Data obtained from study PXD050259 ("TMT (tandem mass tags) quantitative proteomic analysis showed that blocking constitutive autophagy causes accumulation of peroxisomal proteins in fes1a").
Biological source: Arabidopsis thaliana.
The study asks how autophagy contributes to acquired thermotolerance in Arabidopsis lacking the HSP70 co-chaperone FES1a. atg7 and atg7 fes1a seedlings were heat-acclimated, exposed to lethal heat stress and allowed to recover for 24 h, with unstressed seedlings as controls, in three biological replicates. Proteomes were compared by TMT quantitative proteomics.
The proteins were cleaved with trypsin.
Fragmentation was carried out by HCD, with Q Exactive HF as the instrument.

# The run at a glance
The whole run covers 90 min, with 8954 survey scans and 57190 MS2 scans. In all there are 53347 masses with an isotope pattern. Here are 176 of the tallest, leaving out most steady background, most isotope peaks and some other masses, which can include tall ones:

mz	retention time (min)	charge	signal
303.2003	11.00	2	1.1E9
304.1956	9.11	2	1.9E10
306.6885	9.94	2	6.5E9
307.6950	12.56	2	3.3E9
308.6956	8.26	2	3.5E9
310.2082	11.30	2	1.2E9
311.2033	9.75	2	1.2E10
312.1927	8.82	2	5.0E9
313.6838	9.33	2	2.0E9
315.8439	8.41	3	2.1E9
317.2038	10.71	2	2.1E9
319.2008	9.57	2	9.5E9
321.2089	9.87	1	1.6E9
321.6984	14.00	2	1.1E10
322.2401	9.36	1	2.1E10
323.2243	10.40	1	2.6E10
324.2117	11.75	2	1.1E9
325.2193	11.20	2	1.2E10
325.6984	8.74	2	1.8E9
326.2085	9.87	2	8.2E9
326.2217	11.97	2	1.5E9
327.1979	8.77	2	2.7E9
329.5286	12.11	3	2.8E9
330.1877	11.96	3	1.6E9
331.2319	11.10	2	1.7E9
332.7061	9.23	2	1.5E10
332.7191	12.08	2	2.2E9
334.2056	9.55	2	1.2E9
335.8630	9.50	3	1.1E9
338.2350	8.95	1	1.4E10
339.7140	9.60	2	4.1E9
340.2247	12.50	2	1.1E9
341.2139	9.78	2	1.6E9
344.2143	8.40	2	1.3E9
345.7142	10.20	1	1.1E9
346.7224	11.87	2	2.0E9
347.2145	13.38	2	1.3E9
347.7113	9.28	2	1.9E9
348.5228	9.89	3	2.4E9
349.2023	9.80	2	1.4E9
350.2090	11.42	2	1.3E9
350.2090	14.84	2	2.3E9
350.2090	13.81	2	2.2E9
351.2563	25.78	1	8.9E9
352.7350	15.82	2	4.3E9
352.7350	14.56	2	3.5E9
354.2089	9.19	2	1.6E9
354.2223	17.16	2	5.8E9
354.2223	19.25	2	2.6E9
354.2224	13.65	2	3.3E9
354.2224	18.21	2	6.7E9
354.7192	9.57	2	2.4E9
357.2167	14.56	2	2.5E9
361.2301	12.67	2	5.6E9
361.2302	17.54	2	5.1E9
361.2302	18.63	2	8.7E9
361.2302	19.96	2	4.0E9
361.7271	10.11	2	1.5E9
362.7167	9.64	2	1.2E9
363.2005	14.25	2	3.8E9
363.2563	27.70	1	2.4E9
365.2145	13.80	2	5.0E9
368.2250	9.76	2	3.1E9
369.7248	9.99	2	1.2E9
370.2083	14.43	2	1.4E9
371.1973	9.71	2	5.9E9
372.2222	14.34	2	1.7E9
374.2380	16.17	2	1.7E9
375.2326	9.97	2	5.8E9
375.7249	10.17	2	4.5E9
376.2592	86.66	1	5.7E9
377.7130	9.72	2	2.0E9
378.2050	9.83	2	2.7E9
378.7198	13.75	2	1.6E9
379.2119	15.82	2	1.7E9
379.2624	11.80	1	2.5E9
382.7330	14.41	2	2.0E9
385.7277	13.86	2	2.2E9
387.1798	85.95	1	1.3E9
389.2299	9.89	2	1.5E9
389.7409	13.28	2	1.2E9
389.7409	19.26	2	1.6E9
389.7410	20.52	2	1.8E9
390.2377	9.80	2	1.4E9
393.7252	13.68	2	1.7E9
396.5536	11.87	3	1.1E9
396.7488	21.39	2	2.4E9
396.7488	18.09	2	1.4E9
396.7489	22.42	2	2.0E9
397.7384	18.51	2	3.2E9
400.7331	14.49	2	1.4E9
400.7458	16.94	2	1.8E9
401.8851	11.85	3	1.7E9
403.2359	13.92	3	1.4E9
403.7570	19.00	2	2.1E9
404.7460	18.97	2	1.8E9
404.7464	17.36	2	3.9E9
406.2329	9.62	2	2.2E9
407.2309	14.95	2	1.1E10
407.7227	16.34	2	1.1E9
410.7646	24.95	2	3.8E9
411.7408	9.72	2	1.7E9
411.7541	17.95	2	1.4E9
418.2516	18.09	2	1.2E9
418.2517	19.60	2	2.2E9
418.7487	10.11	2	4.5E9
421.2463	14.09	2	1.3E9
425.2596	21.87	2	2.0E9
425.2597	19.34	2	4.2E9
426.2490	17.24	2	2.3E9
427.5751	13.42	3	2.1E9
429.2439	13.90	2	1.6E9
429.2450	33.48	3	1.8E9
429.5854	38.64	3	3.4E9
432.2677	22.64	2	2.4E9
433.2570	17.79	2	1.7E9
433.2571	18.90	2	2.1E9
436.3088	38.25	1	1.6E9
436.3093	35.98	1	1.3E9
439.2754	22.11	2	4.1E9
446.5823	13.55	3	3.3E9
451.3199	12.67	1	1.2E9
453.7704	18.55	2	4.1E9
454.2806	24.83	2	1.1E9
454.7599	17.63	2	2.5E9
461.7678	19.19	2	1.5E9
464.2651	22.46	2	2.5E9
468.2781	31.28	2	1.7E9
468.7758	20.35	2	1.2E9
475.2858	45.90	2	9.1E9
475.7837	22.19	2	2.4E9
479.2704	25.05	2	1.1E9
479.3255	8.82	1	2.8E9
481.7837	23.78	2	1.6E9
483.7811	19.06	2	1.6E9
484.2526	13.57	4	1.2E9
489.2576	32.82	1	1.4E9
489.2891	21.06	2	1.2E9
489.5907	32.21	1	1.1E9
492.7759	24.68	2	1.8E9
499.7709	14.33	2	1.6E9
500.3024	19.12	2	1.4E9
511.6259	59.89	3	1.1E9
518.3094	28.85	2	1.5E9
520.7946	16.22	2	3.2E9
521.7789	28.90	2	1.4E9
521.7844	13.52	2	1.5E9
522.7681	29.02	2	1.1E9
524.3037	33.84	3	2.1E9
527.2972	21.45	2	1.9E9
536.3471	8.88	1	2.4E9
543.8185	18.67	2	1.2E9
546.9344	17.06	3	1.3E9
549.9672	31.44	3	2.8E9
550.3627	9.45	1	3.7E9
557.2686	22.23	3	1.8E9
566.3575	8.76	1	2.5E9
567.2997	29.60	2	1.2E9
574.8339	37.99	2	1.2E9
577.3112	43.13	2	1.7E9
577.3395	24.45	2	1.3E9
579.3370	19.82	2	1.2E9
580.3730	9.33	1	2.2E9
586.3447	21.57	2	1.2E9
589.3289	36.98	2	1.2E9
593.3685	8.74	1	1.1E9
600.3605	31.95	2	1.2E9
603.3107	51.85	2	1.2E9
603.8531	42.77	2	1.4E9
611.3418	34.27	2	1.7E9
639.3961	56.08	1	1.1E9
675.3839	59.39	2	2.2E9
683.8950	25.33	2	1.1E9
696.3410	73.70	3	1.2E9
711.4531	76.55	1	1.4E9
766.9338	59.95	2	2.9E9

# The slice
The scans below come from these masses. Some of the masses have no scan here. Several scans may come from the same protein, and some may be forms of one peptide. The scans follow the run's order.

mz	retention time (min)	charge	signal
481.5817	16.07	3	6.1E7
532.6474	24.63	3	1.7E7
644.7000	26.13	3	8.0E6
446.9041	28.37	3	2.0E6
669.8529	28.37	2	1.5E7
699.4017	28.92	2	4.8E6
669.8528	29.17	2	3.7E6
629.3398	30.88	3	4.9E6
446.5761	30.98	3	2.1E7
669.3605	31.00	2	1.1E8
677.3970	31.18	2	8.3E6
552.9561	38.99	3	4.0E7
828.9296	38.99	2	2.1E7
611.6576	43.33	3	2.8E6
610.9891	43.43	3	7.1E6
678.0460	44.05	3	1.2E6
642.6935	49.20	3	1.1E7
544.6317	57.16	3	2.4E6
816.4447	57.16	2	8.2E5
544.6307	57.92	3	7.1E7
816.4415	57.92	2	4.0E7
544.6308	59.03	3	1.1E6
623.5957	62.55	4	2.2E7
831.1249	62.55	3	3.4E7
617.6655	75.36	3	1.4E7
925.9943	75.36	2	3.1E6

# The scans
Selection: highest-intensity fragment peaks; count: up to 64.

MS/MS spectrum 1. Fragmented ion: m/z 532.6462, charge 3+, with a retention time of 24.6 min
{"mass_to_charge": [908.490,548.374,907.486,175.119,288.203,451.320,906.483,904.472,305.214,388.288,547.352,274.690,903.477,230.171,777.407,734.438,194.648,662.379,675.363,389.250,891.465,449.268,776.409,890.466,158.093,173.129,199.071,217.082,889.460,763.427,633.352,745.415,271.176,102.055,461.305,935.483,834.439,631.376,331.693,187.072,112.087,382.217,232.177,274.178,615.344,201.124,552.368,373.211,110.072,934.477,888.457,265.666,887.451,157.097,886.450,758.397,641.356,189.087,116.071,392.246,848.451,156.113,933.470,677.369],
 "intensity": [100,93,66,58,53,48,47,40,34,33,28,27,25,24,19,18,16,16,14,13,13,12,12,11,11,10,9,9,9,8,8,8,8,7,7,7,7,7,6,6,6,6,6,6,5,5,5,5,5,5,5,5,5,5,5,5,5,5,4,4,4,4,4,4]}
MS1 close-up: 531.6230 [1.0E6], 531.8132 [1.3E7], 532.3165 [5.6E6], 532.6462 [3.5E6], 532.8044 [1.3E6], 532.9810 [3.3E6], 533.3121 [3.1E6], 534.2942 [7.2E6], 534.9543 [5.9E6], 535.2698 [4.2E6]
Candidate sequences:
  NK(tmtpro)DTVGEPK(tmtpro) (confidence 99%)
Peak assignments:
  102.055 imm E
  265.666 b2-NH3 2+
  274.178 b2 2+
  274.690 y2 2+
  305.214 intact tag
  331.693 b3 2+
  373.211 b4-H2O 2+
  382.217 b4 2+
  451.320 y1
  547.352 b2
  548.374 y2
  662.379 b3
  734.438 y4
  745.415 b4-H2O
  763.427 b4

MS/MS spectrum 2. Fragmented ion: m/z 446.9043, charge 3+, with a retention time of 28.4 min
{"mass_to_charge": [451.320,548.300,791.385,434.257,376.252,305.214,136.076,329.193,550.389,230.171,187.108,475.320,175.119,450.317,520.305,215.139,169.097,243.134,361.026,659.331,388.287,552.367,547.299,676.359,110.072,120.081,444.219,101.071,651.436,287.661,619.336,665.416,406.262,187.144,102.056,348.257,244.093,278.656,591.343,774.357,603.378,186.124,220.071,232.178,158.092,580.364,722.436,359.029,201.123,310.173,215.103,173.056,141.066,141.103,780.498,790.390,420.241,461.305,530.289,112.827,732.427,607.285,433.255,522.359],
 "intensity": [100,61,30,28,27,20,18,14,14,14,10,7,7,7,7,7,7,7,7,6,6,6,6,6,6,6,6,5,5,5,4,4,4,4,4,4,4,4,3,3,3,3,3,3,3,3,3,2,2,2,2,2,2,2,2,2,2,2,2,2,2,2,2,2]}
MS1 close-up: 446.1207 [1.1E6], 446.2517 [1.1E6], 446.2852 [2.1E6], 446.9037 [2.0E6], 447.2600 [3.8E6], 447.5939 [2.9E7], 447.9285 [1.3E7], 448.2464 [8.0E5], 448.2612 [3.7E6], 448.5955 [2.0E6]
Candidate sequences:
  (tmtpro)-AVQEYN(deam)GPR (confidence 99%)
Peak assignments:
  101.071 imm Q
  102.056 imm E
  136.076 imm Y
  158.092 y1-NH3
  175.119 y1
  305.214 intact tag
  329.193 y3
  348.257 a1
  376.252 b1
  444.219 y4
  475.320 b2
  603.378 b3
  607.285 y5
  732.427 b4

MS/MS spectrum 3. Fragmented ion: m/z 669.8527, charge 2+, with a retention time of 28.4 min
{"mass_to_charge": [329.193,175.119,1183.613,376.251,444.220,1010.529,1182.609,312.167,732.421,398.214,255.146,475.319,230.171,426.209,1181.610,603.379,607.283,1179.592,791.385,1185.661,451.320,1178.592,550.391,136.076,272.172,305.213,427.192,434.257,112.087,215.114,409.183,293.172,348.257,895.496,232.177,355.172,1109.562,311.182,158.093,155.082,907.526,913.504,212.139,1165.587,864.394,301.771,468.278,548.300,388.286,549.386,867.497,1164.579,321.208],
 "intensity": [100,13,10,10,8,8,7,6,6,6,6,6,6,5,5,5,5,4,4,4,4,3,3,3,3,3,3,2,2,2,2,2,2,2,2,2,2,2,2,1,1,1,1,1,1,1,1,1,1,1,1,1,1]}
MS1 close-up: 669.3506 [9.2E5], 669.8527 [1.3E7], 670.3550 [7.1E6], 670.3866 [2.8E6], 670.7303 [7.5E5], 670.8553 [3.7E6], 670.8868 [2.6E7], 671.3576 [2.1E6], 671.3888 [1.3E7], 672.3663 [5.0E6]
Same neutral mass as scan 2, at another charge and at about the same time. Recurring here: scan 2's b1, b2, b3, b4, y1, y3, y4 and y5.
Candidate sequences:
  (tmtpro)-AVQEYN(deam)GPR (confidence 99%)
Peak assignments:
  112.087 imm R-NH3
  136.076 imm Y
  155.082 internal GP
  158.093 y1-NH3
  175.119 y1
  255.146 y2-NH3
  272.172 y2
  305.213 intact tag
  311.182 y3-H2O
  312.167 y3-NH3
  329.193 y3
  348.257 a1
  376.251 b1
  426.209 y4-H2O
  427.192 y4-NH3
  444.220 y4
  475.319 b2
  603.379 b3
  607.283 y5
  732.421 b4
  1164.579 b8
  1165.587 b8 isotope

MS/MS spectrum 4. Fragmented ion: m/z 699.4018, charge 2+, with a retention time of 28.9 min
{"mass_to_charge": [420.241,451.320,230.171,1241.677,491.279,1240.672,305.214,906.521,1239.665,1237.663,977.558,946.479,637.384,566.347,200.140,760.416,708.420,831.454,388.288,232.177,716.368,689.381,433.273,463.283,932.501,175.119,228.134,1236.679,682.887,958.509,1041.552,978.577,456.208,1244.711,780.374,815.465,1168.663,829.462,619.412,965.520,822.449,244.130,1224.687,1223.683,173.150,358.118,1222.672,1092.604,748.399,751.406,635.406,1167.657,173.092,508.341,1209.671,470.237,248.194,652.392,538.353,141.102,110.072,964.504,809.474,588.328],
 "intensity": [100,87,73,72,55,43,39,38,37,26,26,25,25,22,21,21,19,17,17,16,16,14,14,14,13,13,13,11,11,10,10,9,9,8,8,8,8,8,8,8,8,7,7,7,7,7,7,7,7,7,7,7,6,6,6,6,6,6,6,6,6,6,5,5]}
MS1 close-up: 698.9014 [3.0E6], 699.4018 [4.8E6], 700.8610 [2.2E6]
Candidate sequences:
  (tmtpro)-DAPTAADK(tmtpro) at M+1 (confidence 99%)
Peak assignments:
  173.092 internal TA
  244.130 internal TAA
  305.214 intact tag
  420.241 b1
  451.320 y1
  456.208 internal PTAAD
  463.283 a2
  491.279 b2
  566.347 y2
  588.328 b3
  637.384 y3
  689.381 b4
  708.420 y4
  760.416 b5
  809.474 y5
  831.454 b6
  906.521 y6
  946.479 b7
  977.558 y7

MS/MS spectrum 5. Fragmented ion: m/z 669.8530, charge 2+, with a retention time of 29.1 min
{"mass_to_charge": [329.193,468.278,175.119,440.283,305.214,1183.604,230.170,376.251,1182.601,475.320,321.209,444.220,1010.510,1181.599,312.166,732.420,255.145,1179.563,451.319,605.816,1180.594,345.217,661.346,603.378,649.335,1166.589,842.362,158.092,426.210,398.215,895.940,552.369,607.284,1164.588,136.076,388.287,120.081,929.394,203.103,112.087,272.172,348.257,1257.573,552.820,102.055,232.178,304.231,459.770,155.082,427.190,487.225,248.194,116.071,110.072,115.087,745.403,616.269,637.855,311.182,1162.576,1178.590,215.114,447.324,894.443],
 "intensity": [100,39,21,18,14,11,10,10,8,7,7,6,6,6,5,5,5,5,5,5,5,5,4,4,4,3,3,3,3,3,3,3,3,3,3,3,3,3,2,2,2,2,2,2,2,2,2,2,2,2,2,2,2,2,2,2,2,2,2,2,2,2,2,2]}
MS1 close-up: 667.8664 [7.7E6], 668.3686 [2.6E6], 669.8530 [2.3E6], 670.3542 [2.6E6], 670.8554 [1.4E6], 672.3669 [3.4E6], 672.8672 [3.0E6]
The same neutral mass as scan 2, at another charge. Recurring here: that scan's b1, b2, b3, b4, y1, y3, y4 and y5.
Candidate sequences:
  (tmtpro)-AVQEYN(deam)GPR (confidence 99%)
Peak assignments:
  102.055 imm E
  112.087 imm R-NH3
  136.076 imm Y
  155.082 internal GP
  158.092 y1-NH3
  175.119 y1
  255.145 y2-NH3
  272.172 y2
  305.214 intact tag
  311.182 y3-H2O
  312.166 y3-NH3
  329.193 y3
  348.257 a1
  376.251 b1
  426.210 y4-H2O
  427.190 y4-NH3
  444.220 y4
  447.324 a2
  475.320 b2
  603.378 b3
  607.284 y5
  732.420 b4
  1010.510 b6
  1164.588 b8

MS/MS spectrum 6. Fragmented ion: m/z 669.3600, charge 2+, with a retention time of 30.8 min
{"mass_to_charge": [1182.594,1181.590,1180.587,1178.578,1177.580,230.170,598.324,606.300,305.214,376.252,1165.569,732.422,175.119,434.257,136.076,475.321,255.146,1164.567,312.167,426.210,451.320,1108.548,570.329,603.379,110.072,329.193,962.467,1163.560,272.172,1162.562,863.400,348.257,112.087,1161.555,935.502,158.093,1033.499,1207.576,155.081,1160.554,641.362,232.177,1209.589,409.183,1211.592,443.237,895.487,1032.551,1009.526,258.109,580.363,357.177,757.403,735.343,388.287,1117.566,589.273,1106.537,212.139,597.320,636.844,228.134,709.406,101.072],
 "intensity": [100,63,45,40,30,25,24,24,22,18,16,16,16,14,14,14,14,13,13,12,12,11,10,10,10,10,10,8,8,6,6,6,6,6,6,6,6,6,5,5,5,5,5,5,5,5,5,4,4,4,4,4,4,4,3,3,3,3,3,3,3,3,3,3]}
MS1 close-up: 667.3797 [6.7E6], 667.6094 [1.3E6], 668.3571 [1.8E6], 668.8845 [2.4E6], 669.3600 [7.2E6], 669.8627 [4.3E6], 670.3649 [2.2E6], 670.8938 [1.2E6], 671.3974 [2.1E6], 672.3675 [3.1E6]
Against scan 3, this peptide measures about 0.99 Da lighter. Recurring here: that scan's b1, b2, b3, b4, y1, y2 and y3. Shifted by that mass: that scan's y4 to 443.237, y5 to 606.300.
Candidate sequences:
  (tmtpro)-AVQEYNGPR (confidence 99%)
Peak assignments:
  101.072 imm Q
  112.087 imm R-NH3
  136.076 imm Y
  158.093 y1-NH3
  175.119 y1
  255.146 y2-NH3
  272.172 y2
  305.214 intact tag
  312.167 y3-NH3
  329.193 y3
  348.257 a1
  357.177 internal VQE
  376.252 b1
  426.210 y4-NH3
  443.237 y4
  475.321 b2
  589.273 y5-NH3
  603.379 b3
  606.300 y5
  732.422 b4
  735.343 y6
  863.400 y7
  895.487 b5
  962.467 y8
  1009.526 b6

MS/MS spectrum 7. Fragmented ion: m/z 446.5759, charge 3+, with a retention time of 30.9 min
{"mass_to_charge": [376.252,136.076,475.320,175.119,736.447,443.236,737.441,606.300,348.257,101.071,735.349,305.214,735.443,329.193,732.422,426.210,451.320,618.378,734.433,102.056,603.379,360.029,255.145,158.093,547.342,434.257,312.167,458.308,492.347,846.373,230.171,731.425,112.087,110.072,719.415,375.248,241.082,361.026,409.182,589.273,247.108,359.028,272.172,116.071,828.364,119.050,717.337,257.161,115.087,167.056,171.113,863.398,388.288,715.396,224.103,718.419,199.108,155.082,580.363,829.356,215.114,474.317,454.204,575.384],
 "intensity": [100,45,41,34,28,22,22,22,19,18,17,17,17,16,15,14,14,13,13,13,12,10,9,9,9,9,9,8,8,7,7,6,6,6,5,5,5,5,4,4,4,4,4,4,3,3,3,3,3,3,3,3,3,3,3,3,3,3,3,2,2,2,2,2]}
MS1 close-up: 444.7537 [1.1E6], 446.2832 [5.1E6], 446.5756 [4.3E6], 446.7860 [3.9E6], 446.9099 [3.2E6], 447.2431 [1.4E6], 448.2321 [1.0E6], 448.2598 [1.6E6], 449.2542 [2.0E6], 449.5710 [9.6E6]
Same neutral mass as scan 6, at another charge and at about the same time. Recurring here: scan 6's b4, y1, y2, y3, y4, y5, y6 and y7.
Candidate sequences:
  (tmtpro)-AVQEYNGPR (confidence 99%)
Peak assignments:
  101.071 imm Q
  102.056 imm E
  112.087 imm R-NH3
  136.076 imm Y
  155.082 internal GP
  158.093 y1-NH3
  175.119 y1
  255.145 y2-NH3
  272.172 y2
  305.214 intact tag
  312.167 y3-NH3
  329.193 y3
  348.257 a1
  376.252 b1
  426.210 y4-NH3
  443.236 y4
  475.320 b2
  575.384 a3
  589.273 y5-NH3
  603.379 b3
  606.300 y5
  715.396 b4-NH3
  717.337 y6-H2O
  732.422 b4
  735.349 y6
  846.373 y7-NH3
  863.398 y7

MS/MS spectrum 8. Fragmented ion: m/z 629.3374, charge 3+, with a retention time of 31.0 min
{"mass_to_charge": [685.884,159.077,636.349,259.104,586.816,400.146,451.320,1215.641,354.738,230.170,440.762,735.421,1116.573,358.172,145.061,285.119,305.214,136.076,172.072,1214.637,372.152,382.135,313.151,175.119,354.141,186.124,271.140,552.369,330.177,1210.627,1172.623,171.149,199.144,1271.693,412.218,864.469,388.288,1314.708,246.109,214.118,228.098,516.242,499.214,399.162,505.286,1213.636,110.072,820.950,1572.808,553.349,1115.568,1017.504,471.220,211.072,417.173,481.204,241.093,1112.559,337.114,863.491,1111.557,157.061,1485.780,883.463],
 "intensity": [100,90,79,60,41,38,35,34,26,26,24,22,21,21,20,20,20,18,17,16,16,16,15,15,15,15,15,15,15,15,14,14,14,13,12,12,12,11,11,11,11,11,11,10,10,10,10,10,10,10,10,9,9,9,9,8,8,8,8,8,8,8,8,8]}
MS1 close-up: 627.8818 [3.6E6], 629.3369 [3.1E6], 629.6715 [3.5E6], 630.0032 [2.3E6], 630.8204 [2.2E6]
Candidate sequences:
  SASGNVVVYEGDRTK(tmtpro) (confidence 99%)
Peak assignments:
  136.076 imm Y
  145.061 internal SG
  159.077 b2
  171.149 internal VV-CO
  172.072 internal GN
  186.124 internal NV-CO
  199.144 internal VV
  214.118 internal NV
  228.098 b3-H2O
  241.093 internal SGN-H2O
  246.109 b3
  259.104 internal SGN
  271.140 internal GNV
  285.119 b4-H2O
  305.214 intact tag
  354.738 y3 2+
  358.172 internal SGNV
  399.162 b5-H2O
  400.146 b5-NH3
  417.173 b5
  440.762 y5 2+
  451.320 y1
  499.214 b6-NH3
  505.286 y6 2+
  516.242 b6
  552.369 y2
  586.816 y7 2+
  636.349 y8 2+
  685.884 y9 2+
  735.421 y10 2+
  820.950 y12 2+
  863.491 y5-NH3
  864.469 y13 2+
  1172.623 y7
  1271.693 y8

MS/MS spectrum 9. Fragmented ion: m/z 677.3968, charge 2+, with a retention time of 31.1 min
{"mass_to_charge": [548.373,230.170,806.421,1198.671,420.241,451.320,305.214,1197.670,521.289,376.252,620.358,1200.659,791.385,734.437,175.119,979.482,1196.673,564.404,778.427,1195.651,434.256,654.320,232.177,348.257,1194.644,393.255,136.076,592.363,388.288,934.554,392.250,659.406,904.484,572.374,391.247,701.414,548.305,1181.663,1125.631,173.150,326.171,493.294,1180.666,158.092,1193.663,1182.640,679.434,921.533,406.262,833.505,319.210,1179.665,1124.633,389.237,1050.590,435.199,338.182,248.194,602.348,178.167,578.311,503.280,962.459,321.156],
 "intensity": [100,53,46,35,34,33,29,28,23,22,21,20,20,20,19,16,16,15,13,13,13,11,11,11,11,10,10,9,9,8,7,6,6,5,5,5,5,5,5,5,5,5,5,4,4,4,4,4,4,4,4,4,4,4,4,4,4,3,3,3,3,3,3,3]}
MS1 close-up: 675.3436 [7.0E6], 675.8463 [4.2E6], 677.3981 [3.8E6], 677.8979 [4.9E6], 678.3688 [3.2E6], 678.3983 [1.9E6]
Relative to scan 1, this peptide measures about 242.14 Da lighter. Shared peaks include scan 1's y1, y2 and y4. Moved by the same mass: scan 1's b3 to 420.241 (b1 here), b4 to 521.289 (b2 here).
Candidate sequences:
  (tmtpro)-DTVGEPK(tmtpro) (confidence 75%)
  other (confidence 25%)
Peak assignments:
  305.214 intact tag
  392.250 a1
  420.241 b1
  451.320 y1
  493.294 a2
  503.280 b2-H2O
  521.289 b2
  548.373 y2
  592.363 a3
  602.348 b3-H2O
  620.358 b3
  659.406 y3-H2O
  734.437 y4
  778.427 a5
  806.421 b5
  833.505 y5
  934.554 y6

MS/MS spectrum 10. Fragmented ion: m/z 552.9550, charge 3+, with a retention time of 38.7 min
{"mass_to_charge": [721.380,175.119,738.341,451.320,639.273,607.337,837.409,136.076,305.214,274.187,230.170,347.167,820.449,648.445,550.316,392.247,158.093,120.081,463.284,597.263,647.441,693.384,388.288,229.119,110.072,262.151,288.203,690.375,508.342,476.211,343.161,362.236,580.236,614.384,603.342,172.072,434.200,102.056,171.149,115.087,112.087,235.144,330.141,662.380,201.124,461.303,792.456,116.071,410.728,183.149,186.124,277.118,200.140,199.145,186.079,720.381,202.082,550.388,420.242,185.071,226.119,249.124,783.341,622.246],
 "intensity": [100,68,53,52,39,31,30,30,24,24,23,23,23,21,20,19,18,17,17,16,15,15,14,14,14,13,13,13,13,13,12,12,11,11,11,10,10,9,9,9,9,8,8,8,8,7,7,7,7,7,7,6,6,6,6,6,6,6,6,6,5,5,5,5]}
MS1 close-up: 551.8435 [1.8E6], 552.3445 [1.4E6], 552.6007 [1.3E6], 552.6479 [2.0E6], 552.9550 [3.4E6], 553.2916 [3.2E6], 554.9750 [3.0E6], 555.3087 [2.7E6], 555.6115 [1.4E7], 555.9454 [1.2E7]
Candidate sequences:
  (tmtpro)-SASGNVVVYEGDR (confidence 99%)
Peak assignments:
  102.056 imm E
  112.087 imm R-NH3
  136.076 imm Y
  158.093 y1-NH3
  171.149 internal VV-CO
  172.072 internal GN
  175.119 y1
  199.145 internal VV
  305.214 intact tag
  330.141 y3-NH3
  347.167 y3
  392.247 b1
  463.284 b2
  476.211 y4
  550.316 b3
  607.337 b4
  622.246 y5-NH3
  639.273 y5
  693.384 a5
  721.380 b5
  738.341 y6
  792.456 a6
  820.449 b6
  837.409 y7

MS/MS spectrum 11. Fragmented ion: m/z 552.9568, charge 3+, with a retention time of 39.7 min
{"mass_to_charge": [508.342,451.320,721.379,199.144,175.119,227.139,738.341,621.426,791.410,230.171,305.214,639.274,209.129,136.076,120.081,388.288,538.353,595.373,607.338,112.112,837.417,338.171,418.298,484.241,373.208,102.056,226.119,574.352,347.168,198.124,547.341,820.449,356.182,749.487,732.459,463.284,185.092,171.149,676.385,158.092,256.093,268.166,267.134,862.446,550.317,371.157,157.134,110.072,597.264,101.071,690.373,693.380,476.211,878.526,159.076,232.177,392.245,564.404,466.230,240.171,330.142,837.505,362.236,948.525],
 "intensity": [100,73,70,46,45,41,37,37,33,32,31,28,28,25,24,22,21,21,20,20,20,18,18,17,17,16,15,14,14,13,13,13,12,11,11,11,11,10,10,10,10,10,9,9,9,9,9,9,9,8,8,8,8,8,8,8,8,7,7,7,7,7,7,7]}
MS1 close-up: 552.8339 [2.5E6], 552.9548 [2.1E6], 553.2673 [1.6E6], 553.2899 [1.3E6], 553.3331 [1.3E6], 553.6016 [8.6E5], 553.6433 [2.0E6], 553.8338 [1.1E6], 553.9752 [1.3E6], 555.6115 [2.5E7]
The same precursor as scan 10. The peaks in common include scan 10's b5, b6, y1, y3, y4, y5, y6 and y7.
Candidate sequences:
  (tmtpro)-SASGNVVVYEGDR (confidence 99%)
Peak assignments:
  102.056 imm E
  136.076 imm Y
  158.092 y1-NH3
  175.119 y1
  305.214 intact tag
  330.142 y3-NH3
  347.168 y3
  392.245 b1
  463.284 b2
  476.211 y4
  550.317 b3
  607.338 b4
  639.274 y5
  721.379 b5
  738.341 y6
  820.449 b6
  837.417 y7

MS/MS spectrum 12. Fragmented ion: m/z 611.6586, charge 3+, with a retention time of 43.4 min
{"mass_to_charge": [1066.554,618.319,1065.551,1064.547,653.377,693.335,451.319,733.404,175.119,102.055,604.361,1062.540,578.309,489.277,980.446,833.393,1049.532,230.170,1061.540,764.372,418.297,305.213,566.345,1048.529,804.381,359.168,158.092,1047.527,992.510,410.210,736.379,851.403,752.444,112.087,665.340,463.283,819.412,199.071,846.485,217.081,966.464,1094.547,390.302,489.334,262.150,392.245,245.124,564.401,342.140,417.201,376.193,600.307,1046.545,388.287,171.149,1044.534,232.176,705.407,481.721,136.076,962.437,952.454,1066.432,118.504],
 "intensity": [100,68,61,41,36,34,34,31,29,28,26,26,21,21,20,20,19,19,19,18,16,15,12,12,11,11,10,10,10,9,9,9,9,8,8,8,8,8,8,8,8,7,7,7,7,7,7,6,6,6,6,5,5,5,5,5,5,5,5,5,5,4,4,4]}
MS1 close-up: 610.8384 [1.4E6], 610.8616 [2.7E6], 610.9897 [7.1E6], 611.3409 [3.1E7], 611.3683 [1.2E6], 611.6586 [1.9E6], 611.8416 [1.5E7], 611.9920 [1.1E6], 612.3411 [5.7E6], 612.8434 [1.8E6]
Candidate sequences:
  (tmtpro)-SADDASEVVSDK(tmtpro) at M+2 (confidence 99%)
Peak assignments:
  102.055 imm E
  305.213 intact tag
  392.245 b1
  451.319 y1
  463.283 b2
  566.345 y2
  578.309 b3
  618.319 y9-H2O 2+
  653.377 y3
  665.340 a4
  693.335 b4
  736.379 a5
  752.444 y4
  764.372 b5
  833.393 b6-H2O
  851.403 b6
  952.454 a7
  962.437 b7-H2O
  980.446 b7

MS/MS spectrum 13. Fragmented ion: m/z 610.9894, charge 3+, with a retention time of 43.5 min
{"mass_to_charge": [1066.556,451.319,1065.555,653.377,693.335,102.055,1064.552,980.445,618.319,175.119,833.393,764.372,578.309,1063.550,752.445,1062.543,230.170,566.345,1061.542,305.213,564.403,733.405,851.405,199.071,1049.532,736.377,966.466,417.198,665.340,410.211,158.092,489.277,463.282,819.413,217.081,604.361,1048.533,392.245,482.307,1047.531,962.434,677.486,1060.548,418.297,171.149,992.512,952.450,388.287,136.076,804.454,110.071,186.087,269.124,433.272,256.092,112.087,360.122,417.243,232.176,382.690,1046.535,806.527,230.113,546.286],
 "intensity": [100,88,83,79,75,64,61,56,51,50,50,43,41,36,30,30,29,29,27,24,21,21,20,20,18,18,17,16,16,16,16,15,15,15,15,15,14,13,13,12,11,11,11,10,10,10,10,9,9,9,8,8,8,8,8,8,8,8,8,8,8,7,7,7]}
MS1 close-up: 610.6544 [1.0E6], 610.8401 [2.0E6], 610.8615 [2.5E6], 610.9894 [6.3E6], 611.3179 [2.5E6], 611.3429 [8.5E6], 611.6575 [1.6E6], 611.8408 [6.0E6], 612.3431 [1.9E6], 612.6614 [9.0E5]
Candidate sequences:
  (tmtpro)-SADDASEVVSDK(tmtpro) (confidence 99%)
Peak assignments:
  102.055 imm E
  305.213 intact tag
  392.245 b1
  451.319 y1
  463.282 b2
  566.345 y2
  578.309 b3
  618.319 y9-H2O 2+
  653.377 y3
  665.340 a4
  693.335 b4
  736.377 a5
  752.445 y4
  764.372 b5
  833.393 b6-H2O
  851.405 b6
  952.450 a7
  962.434 b7-H2O
  980.445 b7

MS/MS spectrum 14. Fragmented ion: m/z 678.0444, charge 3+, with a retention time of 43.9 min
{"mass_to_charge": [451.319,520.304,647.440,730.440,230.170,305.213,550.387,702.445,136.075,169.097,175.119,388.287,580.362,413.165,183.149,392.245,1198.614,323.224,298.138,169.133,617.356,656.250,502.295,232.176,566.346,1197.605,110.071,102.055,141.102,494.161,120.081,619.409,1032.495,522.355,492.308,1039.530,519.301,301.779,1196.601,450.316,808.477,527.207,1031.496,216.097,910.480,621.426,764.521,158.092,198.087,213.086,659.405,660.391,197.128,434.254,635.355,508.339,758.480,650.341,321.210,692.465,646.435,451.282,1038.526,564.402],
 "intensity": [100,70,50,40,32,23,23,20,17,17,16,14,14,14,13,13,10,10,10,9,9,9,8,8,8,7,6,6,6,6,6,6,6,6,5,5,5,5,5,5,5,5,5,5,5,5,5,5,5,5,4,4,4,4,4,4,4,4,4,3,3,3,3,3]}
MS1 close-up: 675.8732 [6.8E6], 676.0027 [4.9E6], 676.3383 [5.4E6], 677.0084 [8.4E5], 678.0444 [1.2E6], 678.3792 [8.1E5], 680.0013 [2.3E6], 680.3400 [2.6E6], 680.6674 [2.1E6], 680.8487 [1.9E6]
Candidate sequences:
  (tmtpro)-SQPIPAEN(deam)NEPVK(tmtpro) (confidence 50%)
  (tmtpro)-SQPIPAENN(deam)EPVK(tmtpro) (confidence 35%)
Peak assignments, assuming the first:
  102.055 imm E
  141.102 internal PA-CO
  169.097 internal PA
  169.133 internal PV-CO
  197.128 internal PV
  298.138 internal PAE
  305.213 intact tag
  392.245 b1
  413.165 internal PAEN(deam)
  451.319 y1
  492.308 a2
  502.295 b2-H2O
  520.304 b2
  527.207 internal PAEN(deam)N
  550.387 y2
  617.356 b3
  647.440 y3
  656.250 internal PAEN(deam)NE
  702.445 a4
  730.440 b4

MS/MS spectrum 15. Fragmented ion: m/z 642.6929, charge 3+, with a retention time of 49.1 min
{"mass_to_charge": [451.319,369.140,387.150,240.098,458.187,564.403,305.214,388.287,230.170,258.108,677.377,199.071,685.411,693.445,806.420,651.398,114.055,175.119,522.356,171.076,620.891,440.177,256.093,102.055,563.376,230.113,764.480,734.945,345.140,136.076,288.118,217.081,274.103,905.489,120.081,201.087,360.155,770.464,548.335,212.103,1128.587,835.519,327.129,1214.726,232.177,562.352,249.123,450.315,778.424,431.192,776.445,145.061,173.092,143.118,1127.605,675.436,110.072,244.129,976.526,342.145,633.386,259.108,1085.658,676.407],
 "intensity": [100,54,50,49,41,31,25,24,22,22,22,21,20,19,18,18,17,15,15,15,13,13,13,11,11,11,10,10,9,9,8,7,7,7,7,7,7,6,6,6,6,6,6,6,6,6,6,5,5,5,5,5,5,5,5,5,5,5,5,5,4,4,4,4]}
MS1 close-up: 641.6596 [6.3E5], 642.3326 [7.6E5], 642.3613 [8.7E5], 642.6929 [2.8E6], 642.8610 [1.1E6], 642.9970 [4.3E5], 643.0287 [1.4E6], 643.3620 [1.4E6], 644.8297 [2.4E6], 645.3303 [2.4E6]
Candidate sequences:
  (ac)-AGSEAVEDK(tmtpro)EIK(tmtpro) (confidence 99%)
Peak assignments:
  102.055 imm E
  114.055 b1
  145.061 internal GS
  171.076 b2
  173.092 internal EA-CO
  199.071 internal SE-H2O
  201.087 internal EA
  217.081 internal SE
  230.113 a3
  240.098 b3-H2O
  256.093 internal GSE-H2O
  258.108 b3
  274.103 internal GSE
  288.118 internal SEA
  305.214 intact tag
  345.140 internal GSEA
  369.140 b4-H2O
  387.150 b4
  440.177 b5-H2O
  451.319 y1
  458.187 b5
  548.335 internal DK(tmtpro)
  562.352 internal K(tmtpro)E
  563.376 y4 2+
  564.403 y2
  620.891 y5 2+
  675.436 y3-H2O
  677.377 internal EDK(tmtpro)
  685.411 y6 2+
  693.445 y3
  734.945 y7 2+
  770.464 y8 2+
  776.445 internal VEDK(tmtpro)
  806.420 internal EDK(tmtpro)E

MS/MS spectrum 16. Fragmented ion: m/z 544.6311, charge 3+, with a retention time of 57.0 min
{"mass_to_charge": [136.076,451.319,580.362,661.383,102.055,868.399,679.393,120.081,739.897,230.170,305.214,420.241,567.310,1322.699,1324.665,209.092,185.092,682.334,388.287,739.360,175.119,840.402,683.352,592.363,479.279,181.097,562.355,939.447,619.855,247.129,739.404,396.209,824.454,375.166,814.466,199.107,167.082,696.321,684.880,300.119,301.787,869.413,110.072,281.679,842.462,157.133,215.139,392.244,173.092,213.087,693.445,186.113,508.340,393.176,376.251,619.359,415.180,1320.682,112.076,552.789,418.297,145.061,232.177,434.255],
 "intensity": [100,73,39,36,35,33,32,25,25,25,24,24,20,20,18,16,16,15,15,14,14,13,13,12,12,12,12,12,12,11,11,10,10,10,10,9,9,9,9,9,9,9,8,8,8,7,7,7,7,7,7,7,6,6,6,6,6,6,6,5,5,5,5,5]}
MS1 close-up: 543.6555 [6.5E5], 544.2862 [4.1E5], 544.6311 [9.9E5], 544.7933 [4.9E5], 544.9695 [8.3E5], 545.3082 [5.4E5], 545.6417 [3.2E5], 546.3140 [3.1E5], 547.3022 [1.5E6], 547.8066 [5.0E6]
Candidate sequences:
  (tmtpro)-DFDGEALEK(tmtpro) (confidence 99%)
Peak assignments:
  102.055 imm E
  120.081 imm F
  281.679 y2-H2O 2+
  305.214 intact tag
  392.244 a1
  420.241 b1
  451.319 y1
  562.355 y2-H2O
  567.310 b2
  580.362 y2
  682.334 b3
  693.445 y3
  739.360 b4
  840.402 a5
  868.399 b5

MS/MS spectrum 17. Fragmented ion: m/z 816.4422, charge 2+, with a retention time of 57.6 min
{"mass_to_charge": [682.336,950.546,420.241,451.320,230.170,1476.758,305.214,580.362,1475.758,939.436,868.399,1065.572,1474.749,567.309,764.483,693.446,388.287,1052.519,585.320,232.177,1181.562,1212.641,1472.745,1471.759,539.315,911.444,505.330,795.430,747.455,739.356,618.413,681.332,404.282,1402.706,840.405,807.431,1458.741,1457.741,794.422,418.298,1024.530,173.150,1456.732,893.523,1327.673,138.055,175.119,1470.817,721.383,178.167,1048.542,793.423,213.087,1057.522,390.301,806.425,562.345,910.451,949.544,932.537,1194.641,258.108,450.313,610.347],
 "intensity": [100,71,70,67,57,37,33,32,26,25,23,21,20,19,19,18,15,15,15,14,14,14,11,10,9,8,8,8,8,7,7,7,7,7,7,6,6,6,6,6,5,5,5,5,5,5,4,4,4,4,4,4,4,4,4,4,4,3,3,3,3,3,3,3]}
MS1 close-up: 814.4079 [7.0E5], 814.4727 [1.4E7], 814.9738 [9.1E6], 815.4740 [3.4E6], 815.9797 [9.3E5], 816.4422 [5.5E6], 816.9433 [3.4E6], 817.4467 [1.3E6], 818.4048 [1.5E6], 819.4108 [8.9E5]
The same neutral mass as scan 16, at another charge. Recurring here: scan 16's b1, b2, b3, b4, b5, y1, y2 and y3.
Candidate sequences:
  (tmtpro)-DFDGEALEK(tmtpro) (confidence 99%)
Peak assignments:
  258.108 internal GEA
  305.214 intact tag
  420.241 b1
  451.320 y1
  539.315 a2
  562.345 y2-H2O
  567.309 b2
  580.362 y2
  682.336 b3
  693.446 y3
  739.356 b4
  747.455 y4-NH3
  764.483 y4
  807.431 prec-H2O 2+
  840.405 a5
  868.399 b5
  893.523 y5
  911.444 a6
  932.537 y6-H2O
  939.436 b6
  950.546 y6
  1024.530 a7
  1048.542 y7-NH3
  1052.519 b7
  1065.572 y7
  1181.562 b8
  1194.641 y8-H2O
  1212.641 y8

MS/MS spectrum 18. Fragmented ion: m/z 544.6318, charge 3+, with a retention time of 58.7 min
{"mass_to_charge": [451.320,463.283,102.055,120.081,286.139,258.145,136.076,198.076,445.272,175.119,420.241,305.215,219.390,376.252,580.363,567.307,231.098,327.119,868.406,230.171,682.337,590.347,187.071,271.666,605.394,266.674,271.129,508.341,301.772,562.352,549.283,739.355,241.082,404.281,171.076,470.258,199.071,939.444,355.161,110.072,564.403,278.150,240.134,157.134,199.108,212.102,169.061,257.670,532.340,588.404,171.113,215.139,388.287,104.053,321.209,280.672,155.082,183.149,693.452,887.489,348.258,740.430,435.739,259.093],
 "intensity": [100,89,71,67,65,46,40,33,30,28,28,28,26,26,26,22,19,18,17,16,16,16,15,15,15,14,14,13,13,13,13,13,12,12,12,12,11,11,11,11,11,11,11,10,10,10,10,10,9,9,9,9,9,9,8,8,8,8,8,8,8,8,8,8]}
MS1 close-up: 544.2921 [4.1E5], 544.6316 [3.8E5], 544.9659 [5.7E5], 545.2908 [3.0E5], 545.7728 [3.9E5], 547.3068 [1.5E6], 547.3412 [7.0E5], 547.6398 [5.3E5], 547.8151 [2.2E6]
Same precursor as scan 16, but 2 min later. The peaks in common include that scan's b1, b2, b3, b4, b5, y1, y2 and y3.
Candidate sequences:
  (tmtpro)-DFDGEALEK(tmtpro) (confidence 99%)
Peak assignments:
  102.055 imm E
  120.081 imm F
  305.215 intact tag
  420.241 b1
  451.320 y1
  562.352 y2-H2O
  567.307 b2
  580.363 y2
  682.337 b3
  693.452 y3
  739.355 b4
  868.406 b5
  939.444 b6

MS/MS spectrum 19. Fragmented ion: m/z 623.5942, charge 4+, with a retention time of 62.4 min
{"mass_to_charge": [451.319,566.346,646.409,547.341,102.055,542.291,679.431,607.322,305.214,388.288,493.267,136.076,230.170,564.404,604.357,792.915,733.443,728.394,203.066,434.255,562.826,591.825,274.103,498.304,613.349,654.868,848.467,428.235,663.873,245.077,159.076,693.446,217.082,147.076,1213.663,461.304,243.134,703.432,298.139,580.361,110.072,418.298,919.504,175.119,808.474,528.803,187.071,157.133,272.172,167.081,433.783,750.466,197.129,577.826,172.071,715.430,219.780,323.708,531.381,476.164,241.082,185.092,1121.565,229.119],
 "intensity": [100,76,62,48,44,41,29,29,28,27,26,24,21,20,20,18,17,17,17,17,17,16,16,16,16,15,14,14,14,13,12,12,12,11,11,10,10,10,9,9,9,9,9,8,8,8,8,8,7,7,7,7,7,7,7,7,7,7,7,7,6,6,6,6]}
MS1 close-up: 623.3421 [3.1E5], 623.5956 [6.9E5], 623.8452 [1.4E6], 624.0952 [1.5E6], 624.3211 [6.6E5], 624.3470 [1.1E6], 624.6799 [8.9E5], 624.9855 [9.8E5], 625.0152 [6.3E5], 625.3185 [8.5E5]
Candidate sequences:
  (tmtpro)-K(tmtpro)EEETTEEVK(tmtpro)DEL (confidence 85%)
  other (confidence 15%)
Peak assignments:
  102.055 imm E
  243.134 y2-H2O
  305.214 intact tag
  433.783 b2 2+
  498.304 b3 2+
  562.826 b4 2+
  613.349 b5 2+
  654.868 b6-H2O 2+
  663.873 b6 2+
  728.394 b7 2+
  792.915 b8 2+
  808.474 y4

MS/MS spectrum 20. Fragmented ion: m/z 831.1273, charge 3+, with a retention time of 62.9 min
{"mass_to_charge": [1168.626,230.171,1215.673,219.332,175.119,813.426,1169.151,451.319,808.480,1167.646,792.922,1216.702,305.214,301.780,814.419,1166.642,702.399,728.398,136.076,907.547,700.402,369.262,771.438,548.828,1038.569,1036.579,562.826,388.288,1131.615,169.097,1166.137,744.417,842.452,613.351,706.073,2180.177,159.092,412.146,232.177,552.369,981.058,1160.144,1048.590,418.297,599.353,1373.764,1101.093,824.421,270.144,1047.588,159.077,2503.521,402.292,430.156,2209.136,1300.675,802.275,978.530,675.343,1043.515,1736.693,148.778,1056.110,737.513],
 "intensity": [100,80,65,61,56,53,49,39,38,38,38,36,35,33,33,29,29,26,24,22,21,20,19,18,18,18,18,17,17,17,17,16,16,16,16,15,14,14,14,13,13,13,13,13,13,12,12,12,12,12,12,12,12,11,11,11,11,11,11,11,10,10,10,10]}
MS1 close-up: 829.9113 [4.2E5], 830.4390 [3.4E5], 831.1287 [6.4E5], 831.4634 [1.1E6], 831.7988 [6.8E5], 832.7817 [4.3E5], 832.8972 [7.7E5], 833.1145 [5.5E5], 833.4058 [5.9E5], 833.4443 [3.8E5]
The same neutral mass as scan 19, in a different charge state. Recurring here: scan 19's b4 2+, b5 2+, b7 2+, b8 2+ and y4.
Candidate sequences:
  (tmtpro)-K(tmtpro)EEETTEEVK(tmtpro)DEL (confidence 90%)
Peak assignments:
  305.214 intact tag
  369.262 b1 2+
  562.826 b4 2+
  613.351 b5 2+
  728.398 b7 2+
  737.513 b1
  792.922 b8 2+
  808.480 y4
  842.452 b9 2+
  907.547 y5
  1036.579 y6

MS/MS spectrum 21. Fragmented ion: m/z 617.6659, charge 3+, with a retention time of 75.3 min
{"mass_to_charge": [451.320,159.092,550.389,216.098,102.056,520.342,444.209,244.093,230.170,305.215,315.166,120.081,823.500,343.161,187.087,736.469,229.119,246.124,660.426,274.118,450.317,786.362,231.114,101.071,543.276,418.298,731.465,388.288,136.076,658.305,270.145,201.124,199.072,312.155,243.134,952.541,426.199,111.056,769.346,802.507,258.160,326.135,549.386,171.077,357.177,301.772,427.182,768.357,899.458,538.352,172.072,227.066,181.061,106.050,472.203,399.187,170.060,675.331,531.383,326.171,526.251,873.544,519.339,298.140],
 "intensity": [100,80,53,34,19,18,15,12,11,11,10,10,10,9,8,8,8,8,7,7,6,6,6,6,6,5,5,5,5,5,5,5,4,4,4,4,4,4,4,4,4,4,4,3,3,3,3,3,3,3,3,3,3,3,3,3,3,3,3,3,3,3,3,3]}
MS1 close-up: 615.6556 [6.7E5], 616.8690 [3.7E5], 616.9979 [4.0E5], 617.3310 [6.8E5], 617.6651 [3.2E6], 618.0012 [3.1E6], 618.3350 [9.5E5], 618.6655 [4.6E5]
Candidate sequences:
  TNVEVDQIESWVK(tmtpro) (confidence 99%)
Peak assignments:
  101.071 imm Q
  102.056 imm E
  159.092 imm W
  199.072 b2-NH3
  201.124 internal VE-CO
  216.098 b2
  229.119 internal VE
  243.134 internal IE
  244.093 internal DQ
  246.124 internal SW-CO
  274.118 internal SW
  298.140 b3-NH3
  305.215 intact tag
  315.166 b3
  343.161 internal NVE
  357.177 internal DQI
  426.199 b4-H2O
  427.182 b4-NH3
  444.209 b4
  451.320 y1
  472.203 internal EVDQ
  526.251 b5-NH3
  543.276 b5
  550.389 y2
  658.305 b6
  736.469 y3
  768.357 b7-H2O
  786.362 b7
  823.500 y4
  952.541 y5

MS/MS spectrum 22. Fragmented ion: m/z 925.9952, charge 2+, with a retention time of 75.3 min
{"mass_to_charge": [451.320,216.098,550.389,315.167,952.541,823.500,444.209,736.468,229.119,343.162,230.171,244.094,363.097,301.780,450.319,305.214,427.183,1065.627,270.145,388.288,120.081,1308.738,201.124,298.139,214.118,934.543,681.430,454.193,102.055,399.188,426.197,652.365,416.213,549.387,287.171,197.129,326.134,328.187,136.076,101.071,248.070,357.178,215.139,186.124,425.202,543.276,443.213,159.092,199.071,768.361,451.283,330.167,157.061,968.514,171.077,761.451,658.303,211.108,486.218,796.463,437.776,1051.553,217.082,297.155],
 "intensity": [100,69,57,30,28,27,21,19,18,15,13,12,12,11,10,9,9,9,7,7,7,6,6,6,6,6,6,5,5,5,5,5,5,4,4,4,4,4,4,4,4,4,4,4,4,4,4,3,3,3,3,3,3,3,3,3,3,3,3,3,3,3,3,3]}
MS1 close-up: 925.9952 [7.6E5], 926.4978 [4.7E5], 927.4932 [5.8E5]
Same neutral mass as scan 21, in a different charge state and at about the same time. Recurring here: scan 21's b4, b5, b6, y1, y2, y3, y4 and y5.
Candidate sequences:
  TNVEVDQIESWVK(tmtpro) (confidence 99%)
Peak assignments:
  101.071 imm Q
  102.055 imm E
  159.092 imm W
  186.124 internal NV-CO
  199.071 b2-NH3
  201.124 internal VE-CO
  211.108 internal VE-H2O
  214.118 internal NV
  216.098 b2
  217.082 internal ES
  229.119 internal VE
  244.094 internal DQ
  287.171 a3
  297.155 b3-H2O
  298.139 b3-NH3
  305.214 intact tag
  315.167 b3
  328.187 internal VEV
  330.167 internal IES
  343.162 internal NVE
  357.178 internal DQI
  416.213 a4
  426.197 b4-H2O
  427.183 b4-NH3
  443.213 internal VEVD
  444.209 b4
  451.320 y1
  486.218 internal DQIE
  543.276 b5
  550.389 y2
  658.303 b6
  736.468 y3
  823.500 y4
  952.541 y5
  1065.627 y6

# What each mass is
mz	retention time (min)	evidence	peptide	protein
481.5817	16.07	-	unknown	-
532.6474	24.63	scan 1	NK(tmtpro)DTVGEPK(tmtpro)	PDIL1-1
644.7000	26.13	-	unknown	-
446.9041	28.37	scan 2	(tmtpro)-AVQEYN(deam)GPR	PDIL1-1
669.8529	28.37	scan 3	(tmtpro)-AVQEYN(deam)GPR	PDIL1-1
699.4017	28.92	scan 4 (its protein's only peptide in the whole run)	(tmtpro)-DAPTAADK(tmtpro) at M+1	CBSCBS2 (rests on one peptide)
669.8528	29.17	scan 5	(tmtpro)-AVQEYN(deam)GPR	PDIL1-1
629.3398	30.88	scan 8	SASGNVVVYEGDRTK(tmtpro)	PDIL1-1 (or a close relative)
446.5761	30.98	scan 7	(tmtpro)-AVQEYNGPR	PDIL1-1
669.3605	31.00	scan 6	(tmtpro)-AVQEYNGPR	PDIL1-1
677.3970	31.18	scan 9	(tmtpro)-DTVGEPK(tmtpro) (uncertain)	PDIL1-1, if the peptide is right
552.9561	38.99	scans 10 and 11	(tmtpro)-SASGNVVVYEGDR	PDIL1-1 (or a close relative)
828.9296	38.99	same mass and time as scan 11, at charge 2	(tmtpro)-SASGNVVVYEGDR	PDIL1-1 (or a close relative)
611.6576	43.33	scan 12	(tmtpro)-SADDASEVVSDK(tmtpro) at M+2	PDIL1-1
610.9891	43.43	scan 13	(tmtpro)-SADDASEVVSDK(tmtpro)	PDIL1-1
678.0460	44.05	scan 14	(tmtpro)-SQPIPAEN(deam)NEPVK(tmtpro) (uncertain)	PDIL1-1 (or a close relative)
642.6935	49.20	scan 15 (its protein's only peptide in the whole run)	(ac)-AGSEAVEDK(tmtpro)EIK(tmtpro)	CBSCBS2 (rests on one peptide)
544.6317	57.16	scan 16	(tmtpro)-DFDGEALEK(tmtpro)	PDIL1-1
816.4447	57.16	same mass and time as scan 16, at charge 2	(tmtpro)-DFDGEALEK(tmtpro)	PDIL1-1
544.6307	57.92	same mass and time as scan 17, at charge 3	(tmtpro)-DFDGEALEK(tmtpro)	PDIL1-1
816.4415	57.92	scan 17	(tmtpro)-DFDGEALEK(tmtpro)	PDIL1-1
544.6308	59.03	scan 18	(tmtpro)-DFDGEALEK(tmtpro)	PDIL1-1
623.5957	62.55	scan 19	(tmtpro)-K(tmtpro)EEETTEEVK(tmtpro)DEL	PDIL1-1
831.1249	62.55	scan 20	(tmtpro)-K(tmtpro)EEETTEEVK(tmtpro)DEL	PDIL1-1
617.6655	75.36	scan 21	TNVEVDQIESWVK(tmtpro)	PDIL1-1
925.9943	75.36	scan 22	TNVEVDQIESWVK(tmtpro)	PDIL1-1

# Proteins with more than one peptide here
- Scans 1, 2, 3, 5, 6, 7, 8, 10, 11, 12, 13, 14, 16, 17, 18, 19, 20, 21 and 22: 9 peptides of Protein disulfide isomerase-like 1-1 (PDIL1-1, Q9XI01). These scans cover residues 119-127, 149-160, 228-236, 340-352, 365-377, 456-470 and 480-501 of its 501 residues. 3 of the peptides could also come from a close relative. Scan 9 may belong here too.
- Scans 4 and 15: 2 peptides of SNF1-related protein kinase regulatory subunit gamma-1-like (CBSCBS2, Q9CAR3). These scans cover residues 2-13 and 181-188 of its 447 residues.